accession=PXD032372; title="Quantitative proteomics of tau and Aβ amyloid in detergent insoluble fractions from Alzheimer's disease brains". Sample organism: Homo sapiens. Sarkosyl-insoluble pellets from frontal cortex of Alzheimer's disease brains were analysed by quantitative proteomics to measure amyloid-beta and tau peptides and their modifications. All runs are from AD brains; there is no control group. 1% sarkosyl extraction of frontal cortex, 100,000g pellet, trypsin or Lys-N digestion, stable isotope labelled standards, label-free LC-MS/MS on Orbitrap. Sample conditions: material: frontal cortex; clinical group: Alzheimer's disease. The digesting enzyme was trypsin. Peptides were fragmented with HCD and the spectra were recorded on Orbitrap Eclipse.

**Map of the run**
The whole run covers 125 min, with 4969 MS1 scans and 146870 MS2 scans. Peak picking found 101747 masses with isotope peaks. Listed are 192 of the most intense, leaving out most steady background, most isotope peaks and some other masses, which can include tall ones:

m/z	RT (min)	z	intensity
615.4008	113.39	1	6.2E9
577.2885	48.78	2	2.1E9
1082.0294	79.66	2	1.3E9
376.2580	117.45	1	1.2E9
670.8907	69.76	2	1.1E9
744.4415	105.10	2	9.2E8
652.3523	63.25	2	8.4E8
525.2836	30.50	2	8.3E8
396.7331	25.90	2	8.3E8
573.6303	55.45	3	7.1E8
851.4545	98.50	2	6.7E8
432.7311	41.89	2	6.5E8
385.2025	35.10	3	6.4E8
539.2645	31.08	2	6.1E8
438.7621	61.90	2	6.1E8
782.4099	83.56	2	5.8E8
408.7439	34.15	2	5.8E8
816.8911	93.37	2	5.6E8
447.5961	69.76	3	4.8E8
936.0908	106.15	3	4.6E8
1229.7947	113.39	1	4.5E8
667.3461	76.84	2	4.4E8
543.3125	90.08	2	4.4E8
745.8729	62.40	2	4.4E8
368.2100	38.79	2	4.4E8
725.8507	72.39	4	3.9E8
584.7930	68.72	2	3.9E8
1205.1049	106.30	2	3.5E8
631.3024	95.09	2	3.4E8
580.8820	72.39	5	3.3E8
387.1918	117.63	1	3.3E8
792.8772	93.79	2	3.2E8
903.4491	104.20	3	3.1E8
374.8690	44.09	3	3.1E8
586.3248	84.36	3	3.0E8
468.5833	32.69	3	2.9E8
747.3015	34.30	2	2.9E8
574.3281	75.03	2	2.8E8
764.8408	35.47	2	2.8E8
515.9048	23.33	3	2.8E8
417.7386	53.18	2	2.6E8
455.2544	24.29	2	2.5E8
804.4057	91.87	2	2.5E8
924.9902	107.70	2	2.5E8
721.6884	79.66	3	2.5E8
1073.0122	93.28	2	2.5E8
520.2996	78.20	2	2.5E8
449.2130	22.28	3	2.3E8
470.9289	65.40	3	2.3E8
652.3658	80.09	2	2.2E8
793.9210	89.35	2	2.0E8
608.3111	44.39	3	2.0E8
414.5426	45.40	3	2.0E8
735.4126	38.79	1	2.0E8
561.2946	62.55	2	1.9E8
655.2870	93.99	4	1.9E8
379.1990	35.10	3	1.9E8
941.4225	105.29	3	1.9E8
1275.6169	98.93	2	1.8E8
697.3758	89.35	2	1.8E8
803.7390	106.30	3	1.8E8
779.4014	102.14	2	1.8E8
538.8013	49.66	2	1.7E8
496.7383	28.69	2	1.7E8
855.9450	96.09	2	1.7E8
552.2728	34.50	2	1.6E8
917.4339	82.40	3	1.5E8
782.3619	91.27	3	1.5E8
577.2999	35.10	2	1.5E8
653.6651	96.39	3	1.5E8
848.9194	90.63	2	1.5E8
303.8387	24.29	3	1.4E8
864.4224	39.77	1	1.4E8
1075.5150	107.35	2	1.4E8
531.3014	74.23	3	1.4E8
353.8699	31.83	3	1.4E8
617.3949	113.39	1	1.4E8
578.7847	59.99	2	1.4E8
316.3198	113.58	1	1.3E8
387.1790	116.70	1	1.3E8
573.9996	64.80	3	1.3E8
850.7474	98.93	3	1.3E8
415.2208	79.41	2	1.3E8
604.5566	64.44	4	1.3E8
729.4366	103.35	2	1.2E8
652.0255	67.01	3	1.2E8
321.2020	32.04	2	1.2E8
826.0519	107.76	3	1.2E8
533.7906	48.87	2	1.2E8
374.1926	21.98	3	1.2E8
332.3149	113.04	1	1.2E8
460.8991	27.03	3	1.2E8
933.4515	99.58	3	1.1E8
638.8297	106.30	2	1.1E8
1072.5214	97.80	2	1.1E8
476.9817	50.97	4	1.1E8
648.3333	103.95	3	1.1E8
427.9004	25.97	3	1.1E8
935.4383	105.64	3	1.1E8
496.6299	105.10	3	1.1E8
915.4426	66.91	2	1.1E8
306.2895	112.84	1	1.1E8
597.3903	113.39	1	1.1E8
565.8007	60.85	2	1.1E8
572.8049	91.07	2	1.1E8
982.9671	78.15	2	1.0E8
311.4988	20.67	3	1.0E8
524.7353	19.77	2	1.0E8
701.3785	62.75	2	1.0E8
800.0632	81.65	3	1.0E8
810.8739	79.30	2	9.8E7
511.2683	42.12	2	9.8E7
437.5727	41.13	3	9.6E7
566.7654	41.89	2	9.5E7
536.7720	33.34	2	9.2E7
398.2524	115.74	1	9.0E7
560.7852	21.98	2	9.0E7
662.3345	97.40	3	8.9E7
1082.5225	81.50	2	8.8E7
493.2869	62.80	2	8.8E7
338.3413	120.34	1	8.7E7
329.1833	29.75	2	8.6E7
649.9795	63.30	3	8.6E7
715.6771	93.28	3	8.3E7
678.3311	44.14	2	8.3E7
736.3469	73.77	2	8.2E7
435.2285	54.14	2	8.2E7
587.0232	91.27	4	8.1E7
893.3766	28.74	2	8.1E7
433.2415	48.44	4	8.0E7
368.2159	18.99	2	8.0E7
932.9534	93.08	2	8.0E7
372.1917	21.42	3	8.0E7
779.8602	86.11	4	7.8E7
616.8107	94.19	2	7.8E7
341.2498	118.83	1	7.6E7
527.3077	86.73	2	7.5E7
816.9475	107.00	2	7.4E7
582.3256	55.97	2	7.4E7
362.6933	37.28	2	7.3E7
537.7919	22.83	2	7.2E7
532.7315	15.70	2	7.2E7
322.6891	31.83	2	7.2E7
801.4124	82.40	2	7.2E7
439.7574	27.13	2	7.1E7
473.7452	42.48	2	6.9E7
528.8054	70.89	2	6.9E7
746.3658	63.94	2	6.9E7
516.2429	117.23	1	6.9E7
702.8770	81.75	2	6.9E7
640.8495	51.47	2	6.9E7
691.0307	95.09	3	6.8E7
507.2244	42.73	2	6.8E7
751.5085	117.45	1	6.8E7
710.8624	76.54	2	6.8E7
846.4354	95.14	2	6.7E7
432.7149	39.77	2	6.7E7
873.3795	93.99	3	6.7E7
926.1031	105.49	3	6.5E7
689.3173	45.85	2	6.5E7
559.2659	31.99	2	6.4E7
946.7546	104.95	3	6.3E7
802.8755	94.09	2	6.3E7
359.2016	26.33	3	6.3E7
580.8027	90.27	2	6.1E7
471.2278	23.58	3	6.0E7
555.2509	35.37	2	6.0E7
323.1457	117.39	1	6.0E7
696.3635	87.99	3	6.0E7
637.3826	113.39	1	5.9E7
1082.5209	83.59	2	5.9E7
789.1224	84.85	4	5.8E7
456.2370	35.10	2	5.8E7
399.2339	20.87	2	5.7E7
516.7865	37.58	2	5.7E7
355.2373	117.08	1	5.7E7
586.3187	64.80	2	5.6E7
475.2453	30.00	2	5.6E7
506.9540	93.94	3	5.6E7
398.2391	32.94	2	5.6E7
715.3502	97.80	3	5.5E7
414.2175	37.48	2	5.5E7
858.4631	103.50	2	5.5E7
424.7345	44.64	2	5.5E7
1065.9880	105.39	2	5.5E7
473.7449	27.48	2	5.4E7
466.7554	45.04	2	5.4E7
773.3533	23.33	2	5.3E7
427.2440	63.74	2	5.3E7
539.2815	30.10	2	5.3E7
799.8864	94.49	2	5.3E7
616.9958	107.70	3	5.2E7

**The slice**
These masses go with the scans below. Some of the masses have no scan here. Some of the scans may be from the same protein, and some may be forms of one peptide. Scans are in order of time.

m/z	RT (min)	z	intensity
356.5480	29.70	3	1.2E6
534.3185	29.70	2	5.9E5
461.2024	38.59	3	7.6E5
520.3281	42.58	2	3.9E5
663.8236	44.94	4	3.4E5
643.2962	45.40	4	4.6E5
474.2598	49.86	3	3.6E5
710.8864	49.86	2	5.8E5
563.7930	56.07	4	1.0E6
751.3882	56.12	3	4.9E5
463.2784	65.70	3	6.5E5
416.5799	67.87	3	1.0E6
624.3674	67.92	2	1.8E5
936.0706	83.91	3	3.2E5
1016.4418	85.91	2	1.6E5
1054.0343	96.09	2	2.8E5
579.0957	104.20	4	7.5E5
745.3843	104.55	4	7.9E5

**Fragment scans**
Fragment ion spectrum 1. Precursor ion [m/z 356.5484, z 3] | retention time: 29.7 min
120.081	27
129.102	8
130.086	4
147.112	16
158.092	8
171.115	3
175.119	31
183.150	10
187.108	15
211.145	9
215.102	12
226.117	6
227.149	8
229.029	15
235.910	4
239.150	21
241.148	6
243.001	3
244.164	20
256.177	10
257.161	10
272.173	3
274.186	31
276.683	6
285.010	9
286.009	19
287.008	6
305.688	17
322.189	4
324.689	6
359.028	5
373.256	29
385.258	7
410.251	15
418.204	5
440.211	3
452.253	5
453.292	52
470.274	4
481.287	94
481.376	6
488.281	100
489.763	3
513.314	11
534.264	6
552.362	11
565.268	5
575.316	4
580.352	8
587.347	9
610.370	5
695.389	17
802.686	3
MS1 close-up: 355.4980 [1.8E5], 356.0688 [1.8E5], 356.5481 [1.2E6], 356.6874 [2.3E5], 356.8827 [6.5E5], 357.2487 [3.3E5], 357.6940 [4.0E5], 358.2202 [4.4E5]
Interpretation: VRPGAVDVVR
Reliability: 99%
Marked peaks: y1 at 175.119, y2 at 274.186, y3 at 373.256, y4 at 488.281, y5 at 587.347, b2 at 256.177, b4 at 410.251, b5 at 481.287, b5++ at 241.148, b6 at 580.352, b7 at 695.389, y1-NH3 at 158.092, y2-NH3 at 257.161, y4-H2O at 470.274, b2-NH3 at 239.150, b2-NH3++ at 120.081, a5 at 453.292, a6 at 552.362, int(AV) at 171.115, int(VD-CO) at 187.108, int(VD) at 215.102, int(PGA) at 226.117, int(PGAVD) at 440.211

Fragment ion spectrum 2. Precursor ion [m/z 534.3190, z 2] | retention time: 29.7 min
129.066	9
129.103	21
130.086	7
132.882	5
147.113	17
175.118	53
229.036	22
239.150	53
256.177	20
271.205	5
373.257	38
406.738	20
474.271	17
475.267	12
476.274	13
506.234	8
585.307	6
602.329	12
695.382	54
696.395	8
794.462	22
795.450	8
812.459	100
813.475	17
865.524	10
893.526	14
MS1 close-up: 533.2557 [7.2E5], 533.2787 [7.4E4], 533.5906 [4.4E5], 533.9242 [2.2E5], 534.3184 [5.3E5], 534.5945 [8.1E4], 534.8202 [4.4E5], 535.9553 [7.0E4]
Same neutral mass as scan 1, at another charge and at about the same time. Recurring here: that scan's b2, b7, y1 and y3.
Interpretation: VRPGAVDVVR
Reliability: 90%
Marked peaks: y1 at 175.118, y3 at 373.257, y8 at 812.459, y8++ at 406.738, b2 at 256.177, b7 at 695.382, b8 at 794.462, b9 at 893.526, y8-NH3 at 795.450, y9-NH3++ at 476.274, b2-NH3 at 239.150, a9 at 865.524, int(GA) at 129.066

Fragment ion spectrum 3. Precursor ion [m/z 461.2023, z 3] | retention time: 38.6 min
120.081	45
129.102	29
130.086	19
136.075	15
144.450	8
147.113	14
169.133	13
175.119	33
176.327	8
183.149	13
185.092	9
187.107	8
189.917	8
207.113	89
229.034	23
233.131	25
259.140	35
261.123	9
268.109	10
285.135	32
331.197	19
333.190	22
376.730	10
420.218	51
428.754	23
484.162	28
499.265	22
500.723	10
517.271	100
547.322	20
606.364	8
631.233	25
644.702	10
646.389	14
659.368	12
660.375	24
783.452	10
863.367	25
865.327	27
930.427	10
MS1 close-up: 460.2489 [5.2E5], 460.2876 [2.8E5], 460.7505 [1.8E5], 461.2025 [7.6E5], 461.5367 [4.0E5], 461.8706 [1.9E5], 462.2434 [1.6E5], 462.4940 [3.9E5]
Interpretation: SFFHC[Carbamidomethyl]ADPSASR
Reliability: 99%
Marked peaks: y1 at 175.119, y3 at 333.190, y4 at 420.218, y5 at 517.271, y5++ at 259.140, y8 at 863.367, y9++ at 500.723, b7 at 865.327, y5-H2O at 499.265, a2 at 207.113, int(PS) at 185.092, int(FH) at 285.135, int(HC[Carbamidomethyl]AD) at 484.162, imm. F at 120.081

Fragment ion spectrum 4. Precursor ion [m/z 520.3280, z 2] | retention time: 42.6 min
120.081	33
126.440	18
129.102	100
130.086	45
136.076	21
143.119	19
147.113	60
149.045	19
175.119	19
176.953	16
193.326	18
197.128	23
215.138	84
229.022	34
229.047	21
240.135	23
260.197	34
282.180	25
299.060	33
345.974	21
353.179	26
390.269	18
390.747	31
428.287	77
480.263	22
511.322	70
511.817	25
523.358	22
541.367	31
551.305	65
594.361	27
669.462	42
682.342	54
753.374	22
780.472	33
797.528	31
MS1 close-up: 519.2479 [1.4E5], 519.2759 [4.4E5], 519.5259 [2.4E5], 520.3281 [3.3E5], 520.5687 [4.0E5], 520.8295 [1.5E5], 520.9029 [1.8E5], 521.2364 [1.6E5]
Interpretation: ELQKLPALK
Reliability: 99%
Marked peaks: y1 at 147.113, y2 at 260.197, y4 at 428.287, y5 at 541.367, y6 at 669.462, y7 at 797.528, b7 at 780.472, y1-H2O at 129.102, y1-NH3 at 130.086, y7-NH3++ at 390.747, b3-H2O at 353.179, b5-H2O at 594.361, a2 at 215.138, prec-H2O++ at 511.322, prec-NH3++ at 511.817, int(LPA) at 282.180

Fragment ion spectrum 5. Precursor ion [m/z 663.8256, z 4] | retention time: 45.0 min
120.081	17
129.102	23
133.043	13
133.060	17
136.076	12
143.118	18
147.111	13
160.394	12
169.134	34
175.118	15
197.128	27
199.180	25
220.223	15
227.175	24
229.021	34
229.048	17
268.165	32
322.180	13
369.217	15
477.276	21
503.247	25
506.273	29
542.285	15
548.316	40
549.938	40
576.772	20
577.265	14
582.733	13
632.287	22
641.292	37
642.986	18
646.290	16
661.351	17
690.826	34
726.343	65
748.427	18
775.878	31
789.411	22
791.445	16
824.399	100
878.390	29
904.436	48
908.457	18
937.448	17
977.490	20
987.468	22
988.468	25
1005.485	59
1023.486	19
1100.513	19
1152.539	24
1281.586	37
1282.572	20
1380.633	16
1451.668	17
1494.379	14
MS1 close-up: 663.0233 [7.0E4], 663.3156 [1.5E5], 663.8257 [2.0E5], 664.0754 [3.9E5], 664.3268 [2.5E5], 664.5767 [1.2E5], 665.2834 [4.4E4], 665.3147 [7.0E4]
Interpretation: KGSISSTQDTPVAVEEDC[Carbamidomethyl]SLASSKR
Reliability: 99%
Marked peaks: y1 at 175.118, y4 at 477.276, y5 at 548.316, y7 at 748.427, y8 at 908.457, y9 at 1023.486, y10 at 1152.539, y10++ at 576.772, y11 at 1281.586, y11++ at 641.292, y12 at 1380.633, y12++ at 690.826, y13 at 1451.668, y13++ at 726.343, y14++ at 775.878, y15++ at 824.399, y15+++ at 549.938, b7 at 661.351, b8 at 789.411, b9 at 904.436, b10 at 1005.485, b10++ at 503.247, y11-H2O++ at 632.287, b4-NH3 at 369.217, b6-H2O at 542.285, b7-H2O++ at 322.180, b10-H2O at 987.468, b10-NH3 at 988.468, a10 at 977.490, int(PV-CO) at 169.134, int(PV) at 197.128, int(PVA) at 268.165, imm. C(cam) at 133.043

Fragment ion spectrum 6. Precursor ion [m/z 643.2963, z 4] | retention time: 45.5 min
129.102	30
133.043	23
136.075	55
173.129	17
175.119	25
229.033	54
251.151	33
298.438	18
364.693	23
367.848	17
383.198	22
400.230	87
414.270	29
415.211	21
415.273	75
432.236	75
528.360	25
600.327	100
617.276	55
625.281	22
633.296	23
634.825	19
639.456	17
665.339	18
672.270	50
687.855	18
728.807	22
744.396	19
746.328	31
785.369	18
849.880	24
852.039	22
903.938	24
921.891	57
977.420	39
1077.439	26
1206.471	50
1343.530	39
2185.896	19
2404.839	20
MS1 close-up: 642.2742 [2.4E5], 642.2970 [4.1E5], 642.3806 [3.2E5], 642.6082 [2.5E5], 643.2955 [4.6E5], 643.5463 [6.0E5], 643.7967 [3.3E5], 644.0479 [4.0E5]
Interpretation: QRFPAQGSIEIHEDSEEGC[Carbamidomethyl]PQR
Reliability: 99%
Marked peaks: y1 at 175.119, y3 at 400.230, y5 at 617.276, y6 at 746.328, y9 at 1077.439, y10 at 1206.471, y11 at 1343.530, y11++ at 672.270, y12++ at 728.807, y14++ at 849.880, y16++ at 921.891, b3 at 432.236, b5 at 600.327, b6++ at 364.693, y3-NH3 at 383.198, y17-NH3++ at 977.420, b3-NH3 at 415.211, b16-H2O++ at 903.938, int(IH) at 251.151, imm. C(cam) at 133.043

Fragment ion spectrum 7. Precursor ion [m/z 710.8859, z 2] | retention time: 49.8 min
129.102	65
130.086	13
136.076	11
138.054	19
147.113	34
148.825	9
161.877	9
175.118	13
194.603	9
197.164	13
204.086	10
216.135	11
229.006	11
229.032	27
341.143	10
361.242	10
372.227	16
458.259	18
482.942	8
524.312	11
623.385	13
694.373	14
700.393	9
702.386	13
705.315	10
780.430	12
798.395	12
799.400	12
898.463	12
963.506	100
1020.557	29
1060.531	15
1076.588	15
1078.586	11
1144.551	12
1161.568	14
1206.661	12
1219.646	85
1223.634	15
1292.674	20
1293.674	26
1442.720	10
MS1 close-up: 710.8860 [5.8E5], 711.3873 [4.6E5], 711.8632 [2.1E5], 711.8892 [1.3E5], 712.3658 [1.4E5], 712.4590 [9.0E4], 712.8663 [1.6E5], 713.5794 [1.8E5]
Interpretation: KSELPQDVYTIK
Reliability: 99%
Marked peaks: y1 at 147.113, y3 at 361.242, y4 at 524.312, y5 at 623.385, y8 at 963.506, y9 at 1076.588, y11 at 1292.674, b2 at 216.135, b4 at 458.259, b7 at 798.395, b9 at 1060.531, b10 at 1161.568, y1-H2O at 129.102, y1-NH3 at 130.086, b10-NH3 at 1144.551, prec-NH3++ at 702.386, int(PQD) at 341.143, imm. Y at 136.076, y11 M+1 at 1293.674

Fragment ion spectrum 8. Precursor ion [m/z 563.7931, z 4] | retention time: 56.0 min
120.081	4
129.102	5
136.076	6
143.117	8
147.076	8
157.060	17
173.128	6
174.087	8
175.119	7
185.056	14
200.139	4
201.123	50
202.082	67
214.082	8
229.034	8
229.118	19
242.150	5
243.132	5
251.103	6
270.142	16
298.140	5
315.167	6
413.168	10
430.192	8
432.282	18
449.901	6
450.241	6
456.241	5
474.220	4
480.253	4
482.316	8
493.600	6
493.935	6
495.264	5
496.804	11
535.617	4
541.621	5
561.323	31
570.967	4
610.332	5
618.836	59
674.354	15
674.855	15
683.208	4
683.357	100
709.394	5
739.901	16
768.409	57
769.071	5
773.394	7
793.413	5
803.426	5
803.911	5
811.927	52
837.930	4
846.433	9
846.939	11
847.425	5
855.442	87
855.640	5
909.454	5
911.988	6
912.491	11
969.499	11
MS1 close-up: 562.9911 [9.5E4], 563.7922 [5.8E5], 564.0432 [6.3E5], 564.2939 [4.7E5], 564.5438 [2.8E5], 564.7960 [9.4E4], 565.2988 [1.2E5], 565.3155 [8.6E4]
Interpretation: SNIDISSGLEDEEPKRPLPR
Reliability: 99%
Marked peaks: y1 at 175.119, y7++ at 432.282, y8++ at 496.804, y9++ at 561.323, y10++ at 618.836, y11++ at 683.357, y12++ at 739.901, y12+++ at 493.600, y13++ at 768.409, y14++ at 811.927, y14+++ at 541.621, y15++ at 855.442, y16++ at 911.988, y17++ at 969.499, b2 at 202.082, b3 at 315.167, b4 at 430.192, y11-H2O++ at 674.354, y15-H2O++ at 846.433, b2-NH3 at 185.056, b3-NH3 at 298.140, b4-NH3 at 413.168, a2 at 174.087, int(IS-CO) at 173.128, int(IS) at 201.123, int(ID) at 229.118, int(LE) at 243.132, y12+++ M+1 at 493.935, y11-H2O++ M+1 at 674.855, y15-H2O++ M+1 at 846.939, y16++ M+1 at 912.491

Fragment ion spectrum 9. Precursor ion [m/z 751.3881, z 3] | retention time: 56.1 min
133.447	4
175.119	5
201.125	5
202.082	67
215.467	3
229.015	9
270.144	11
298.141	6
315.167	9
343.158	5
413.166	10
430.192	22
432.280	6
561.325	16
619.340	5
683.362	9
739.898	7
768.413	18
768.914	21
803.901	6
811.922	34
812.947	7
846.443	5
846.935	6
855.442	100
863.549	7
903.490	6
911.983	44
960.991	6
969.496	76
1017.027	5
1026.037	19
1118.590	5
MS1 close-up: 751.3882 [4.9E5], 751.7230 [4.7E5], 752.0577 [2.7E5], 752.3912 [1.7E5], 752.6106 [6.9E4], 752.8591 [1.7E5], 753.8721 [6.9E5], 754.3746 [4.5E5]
The same neutral mass as scan 8, in a different charge state and at about the same time. Recurring here: that scan's y9++, y11++, y12++, y13++, y14++, y15++, y16++ and y17++.
Interpretation: SNIDISSGLEDEEPKRPLPR
Reliability: 99%
Marked peaks: y1 at 175.119, y7 at 863.549, y7++ at 432.280, y9++ at 561.325, y11++ at 683.362, y12++ at 739.898, y13++ at 768.413, y14++ at 811.922, y15++ at 855.442, y16++ at 911.983, y17++ at 969.496, y18++ at 1026.037, b2 at 202.082, b3 at 315.167, b4 at 430.192, y15-H2O++ at 846.443, y15-NH3++ at 846.935, y17-NH3++ at 960.991, y18-H2O++ at 1017.027, b3-NH3 at 298.141, b4-NH3 at 413.166, int(IS) at 201.125, int(NID) at 343.158, y13++ M+1 at 768.914

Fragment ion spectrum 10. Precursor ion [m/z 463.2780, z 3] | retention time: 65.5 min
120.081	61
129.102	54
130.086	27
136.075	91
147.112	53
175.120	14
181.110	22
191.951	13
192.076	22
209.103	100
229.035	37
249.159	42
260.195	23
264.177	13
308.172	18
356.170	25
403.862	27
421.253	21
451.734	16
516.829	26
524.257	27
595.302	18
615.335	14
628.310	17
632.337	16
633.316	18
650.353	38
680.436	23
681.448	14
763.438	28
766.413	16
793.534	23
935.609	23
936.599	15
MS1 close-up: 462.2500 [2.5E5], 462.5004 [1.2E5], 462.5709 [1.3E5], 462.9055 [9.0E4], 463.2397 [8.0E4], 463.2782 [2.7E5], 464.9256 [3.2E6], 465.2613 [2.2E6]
Interpretation: AHFPAALGHILIK
Reliability: 99%
Marked peaks: y1 at 147.112, y2 at 260.195, y6 at 680.436, y7 at 793.534, y9 at 935.609, y10++ at 516.829, b2 at 209.103, b3 at 356.170, b5 at 524.257, b6 at 595.302, b9++ at 451.734, y1-H2O at 129.102, y1-NH3 at 130.086, a2 at 181.110, int(LGH) at 308.172, int(LGHI) at 421.253, imm. F at 120.081

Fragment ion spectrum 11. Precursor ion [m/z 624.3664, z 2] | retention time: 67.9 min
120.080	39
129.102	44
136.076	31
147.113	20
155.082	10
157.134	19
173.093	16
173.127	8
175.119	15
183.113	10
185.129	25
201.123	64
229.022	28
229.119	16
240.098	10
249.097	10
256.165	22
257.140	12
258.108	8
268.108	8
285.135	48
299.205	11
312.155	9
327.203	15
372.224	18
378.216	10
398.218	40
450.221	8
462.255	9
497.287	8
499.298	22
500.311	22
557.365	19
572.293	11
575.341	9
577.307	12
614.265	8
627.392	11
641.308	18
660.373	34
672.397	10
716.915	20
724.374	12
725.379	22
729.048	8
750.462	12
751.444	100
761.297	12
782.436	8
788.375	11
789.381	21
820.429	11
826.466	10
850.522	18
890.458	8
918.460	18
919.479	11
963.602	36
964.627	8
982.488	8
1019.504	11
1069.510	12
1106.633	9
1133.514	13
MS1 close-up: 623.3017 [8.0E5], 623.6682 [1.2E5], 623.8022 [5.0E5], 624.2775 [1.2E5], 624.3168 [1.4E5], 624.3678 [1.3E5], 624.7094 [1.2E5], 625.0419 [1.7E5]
Interpretation: FHLVPPVSVPR
Reliability: 90%
Marked peaks: y1 at 175.119, y7 at 751.444, y8 at 850.522, y9 at 963.602, b2 at 285.135, b3 at 398.218, b4 at 497.287, a2 at 257.140, imm. F at 120.080
Probable second peptide in the scan: LAAAILGGVDQIHIKPGAK (3+), giving y1 at 147.113, b2 at 185.129, b3 at 256.165, b4 at 327.203, y4 at 372.224, y7 at 750.462, y10 at 1106.633

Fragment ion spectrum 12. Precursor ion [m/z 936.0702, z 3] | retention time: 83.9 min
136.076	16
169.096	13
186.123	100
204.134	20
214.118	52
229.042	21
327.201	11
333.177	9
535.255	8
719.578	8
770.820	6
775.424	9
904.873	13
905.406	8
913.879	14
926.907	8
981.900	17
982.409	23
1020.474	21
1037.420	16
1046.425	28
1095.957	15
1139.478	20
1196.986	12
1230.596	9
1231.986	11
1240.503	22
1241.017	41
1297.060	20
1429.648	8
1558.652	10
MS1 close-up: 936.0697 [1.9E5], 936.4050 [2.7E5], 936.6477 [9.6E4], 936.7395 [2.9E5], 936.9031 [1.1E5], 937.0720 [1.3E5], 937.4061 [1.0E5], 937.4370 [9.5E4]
Interpretation: NVLSDSVESSDDEFFDAREEMAEGK
Reliability: 99%
Marked peaks: y2 at 204.134, y3 at 333.177, y5 at 535.255, y9 at 1020.474, y12 at 1429.648, y17++ at 981.900, y18++ at 1046.425, y19++ at 1095.957, y20++ at 1139.478, y21++ at 1196.986, y22++ at 1240.503, y23++ at 1297.060, b2 at 214.118, b3 at 327.201, y18-H2O++ at 1037.420, y22-NH3++ at 1231.986, a2 at 186.123, y17++ M+1 at 982.409

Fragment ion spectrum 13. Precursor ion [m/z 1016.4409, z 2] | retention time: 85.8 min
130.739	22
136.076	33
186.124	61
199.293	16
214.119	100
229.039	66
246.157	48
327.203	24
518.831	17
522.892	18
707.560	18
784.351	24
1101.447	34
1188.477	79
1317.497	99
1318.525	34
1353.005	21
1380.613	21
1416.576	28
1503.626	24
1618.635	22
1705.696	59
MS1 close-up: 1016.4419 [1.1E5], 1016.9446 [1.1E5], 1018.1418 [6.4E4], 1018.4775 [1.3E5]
Against scan 12, this peptide measures about 774.32 Da lighter. Recurring here: that scan's b2 and b3. Moved by the same mass: scan 12's y9 to 246.157 (y2 here).
Interpretation: NVLSDSVESSDDEFFDAR
Reliability: 99%
Marked peaks: y2 at 246.157, y6 at 784.351, y9 at 1101.447, y10 at 1188.477, y12 at 1416.576, y13 at 1503.626, y14 at 1618.635, y15 at 1705.696, b2 at 214.119, b3 at 327.203, a2 at 186.124

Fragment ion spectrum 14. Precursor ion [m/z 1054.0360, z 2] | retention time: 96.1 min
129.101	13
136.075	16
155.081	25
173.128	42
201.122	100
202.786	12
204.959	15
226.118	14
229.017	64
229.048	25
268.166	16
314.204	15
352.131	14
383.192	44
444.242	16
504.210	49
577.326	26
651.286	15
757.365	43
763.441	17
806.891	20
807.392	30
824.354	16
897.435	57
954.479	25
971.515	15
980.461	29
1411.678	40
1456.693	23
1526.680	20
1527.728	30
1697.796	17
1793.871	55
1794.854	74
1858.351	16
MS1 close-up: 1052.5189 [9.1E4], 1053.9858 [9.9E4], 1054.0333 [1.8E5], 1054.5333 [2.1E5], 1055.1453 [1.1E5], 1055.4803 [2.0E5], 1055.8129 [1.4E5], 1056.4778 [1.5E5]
Interpretation: TVLPGLDGFQVRPAC[Carbamidomethyl]SQVY
Reliability: 90%
Marked peaks: y7 at 824.354, y8 at 980.461, y12 at 1411.678, y13 at 1526.680, y16 at 1793.871, y16++ at 897.435, b2 at 201.122, b3 at 314.204, b18-H2O++ at 954.479, a2 at 173.128, int(LPG) at 268.166, int(PGLD) at 383.192, imm. Y at 136.075

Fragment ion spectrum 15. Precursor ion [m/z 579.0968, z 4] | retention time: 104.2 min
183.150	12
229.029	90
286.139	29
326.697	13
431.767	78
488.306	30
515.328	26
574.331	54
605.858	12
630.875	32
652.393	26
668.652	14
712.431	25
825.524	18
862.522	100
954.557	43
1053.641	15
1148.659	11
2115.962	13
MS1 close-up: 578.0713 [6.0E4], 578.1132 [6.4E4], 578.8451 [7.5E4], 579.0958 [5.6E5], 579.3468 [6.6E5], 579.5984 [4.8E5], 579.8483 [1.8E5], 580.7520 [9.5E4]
Interpretation: KLAQTLGLEVLGDIPLHLNIR
Reliability: 90%
Marked peaks: y4 at 515.328, y5 at 652.393, y5++ at 326.697, y7 at 862.522, y7++ at 431.767, y8++ at 488.306, y10++ at 574.331, y11++ at 630.875, b7 at 712.431, b8 at 825.524, b9 at 954.557, b10 at 1053.641, int(LGD) at 286.139

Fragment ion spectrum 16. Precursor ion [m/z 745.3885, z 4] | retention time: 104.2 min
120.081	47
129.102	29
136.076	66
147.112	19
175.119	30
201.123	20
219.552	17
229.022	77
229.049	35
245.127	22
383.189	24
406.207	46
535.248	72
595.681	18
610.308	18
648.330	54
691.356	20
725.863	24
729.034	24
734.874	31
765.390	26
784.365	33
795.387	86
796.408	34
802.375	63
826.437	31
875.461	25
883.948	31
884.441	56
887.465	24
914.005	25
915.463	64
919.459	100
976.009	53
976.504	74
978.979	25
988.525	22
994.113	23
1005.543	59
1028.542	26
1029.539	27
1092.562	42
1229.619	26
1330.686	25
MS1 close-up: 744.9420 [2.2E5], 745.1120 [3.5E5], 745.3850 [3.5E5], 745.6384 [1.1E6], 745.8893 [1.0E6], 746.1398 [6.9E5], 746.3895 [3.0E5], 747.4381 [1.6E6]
Interpretation: FPLGDGQSLLLADALHTHSPLFLEGSSR
Reliability: 98%
Marked peaks: y1 at 175.119, y4 at 406.207, y5 at 535.248, y6 at 648.330, y7 at 795.387, y9 at 1005.543, y10 at 1092.562, y11 at 1229.619, y12 at 1330.686, y15++ at 826.437, y16++ at 883.948, y17++ at 919.459, y18++ at 976.009, b2 at 245.127, b8 at 802.375, b9 at 915.463, b10 at 1028.542, b17++ at 875.461, y9-NH3 at 988.525, y13-NH3++ at 725.863, b8-H2O at 784.365, b19-NH3++ at 978.979, a9 at 887.465, int(SL) at 201.123, imm. F at 120.081, y18++ M+1 at 976.504, b10 M+1 at 1029.539

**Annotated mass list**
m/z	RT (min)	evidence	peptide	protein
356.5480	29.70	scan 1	VRPGAVDVVR	PITPNM3
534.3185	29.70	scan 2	VRPGAVDVVR	PITPNM3
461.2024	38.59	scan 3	SFFHC[Carbamidomethyl]ADPSASR	PITPNM3
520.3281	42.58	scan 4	ELQKLPALK	PPP2R5D
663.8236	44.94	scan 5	KGSISSTQDTPVAVEEDC[Carbamidomethyl]SLASSKR	PITPNM3
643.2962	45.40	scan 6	QRFPAQGSIEIHEDSEEGC[Carbamidomethyl]PQR	PITPNM3
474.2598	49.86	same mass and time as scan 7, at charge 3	KSELPQDVYTIK	PPP2R5D
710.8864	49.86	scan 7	KSELPQDVYTIK	PPP2R5D
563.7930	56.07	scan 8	SNIDISSGLEDEEPKRPLPR	PITPNM3
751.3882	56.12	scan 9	SNIDISSGLEDEEPKRPLPR	PITPNM3
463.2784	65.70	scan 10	AHFPAALGHILIK	PITPNM3
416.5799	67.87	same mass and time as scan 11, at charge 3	FHLVPPVSVPR	PITPNM3
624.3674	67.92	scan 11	FHLVPPVSVPR	PITPNM3
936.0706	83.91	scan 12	NVLSDSVESSDDEFFDAREEMAEGK	PITPNM3
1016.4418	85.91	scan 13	NVLSDSVESSDDEFFDAR	PITPNM3
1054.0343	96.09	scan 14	TVLPGLDGFQVRPAC[Carbamidomethyl]SQVY	PITPNM3
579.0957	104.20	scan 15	KLAQTLGLEVLGDIPLHLNIR	NUBPL
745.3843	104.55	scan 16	FPLGDGQSLLLADALHTHSPLFLEGSSR	PITPNM3

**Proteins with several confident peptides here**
- Scans 1, 2, 3, 5, 6, 8, 9, 10, 11, 12, 13, 14 and 16: 11 peptides of Membrane-associated phosphatidylinositol transfer protein 3 (PITPNM3, Q9BZ71). These scans cover residues 22-46, 102-123, 167-179, 293-317, 321-340, 413-443, 452-462, 466-493 and 760-769 of its 974 residues.
- Scans 4 and 7: 2 peptides of Serine/threonine-protein phosphatase 2A 56 kDa regulatory subunit delta isoform (PPP2R5D, Q14738). These scans cover residues 99-107 and 572-583 of its 602 residues.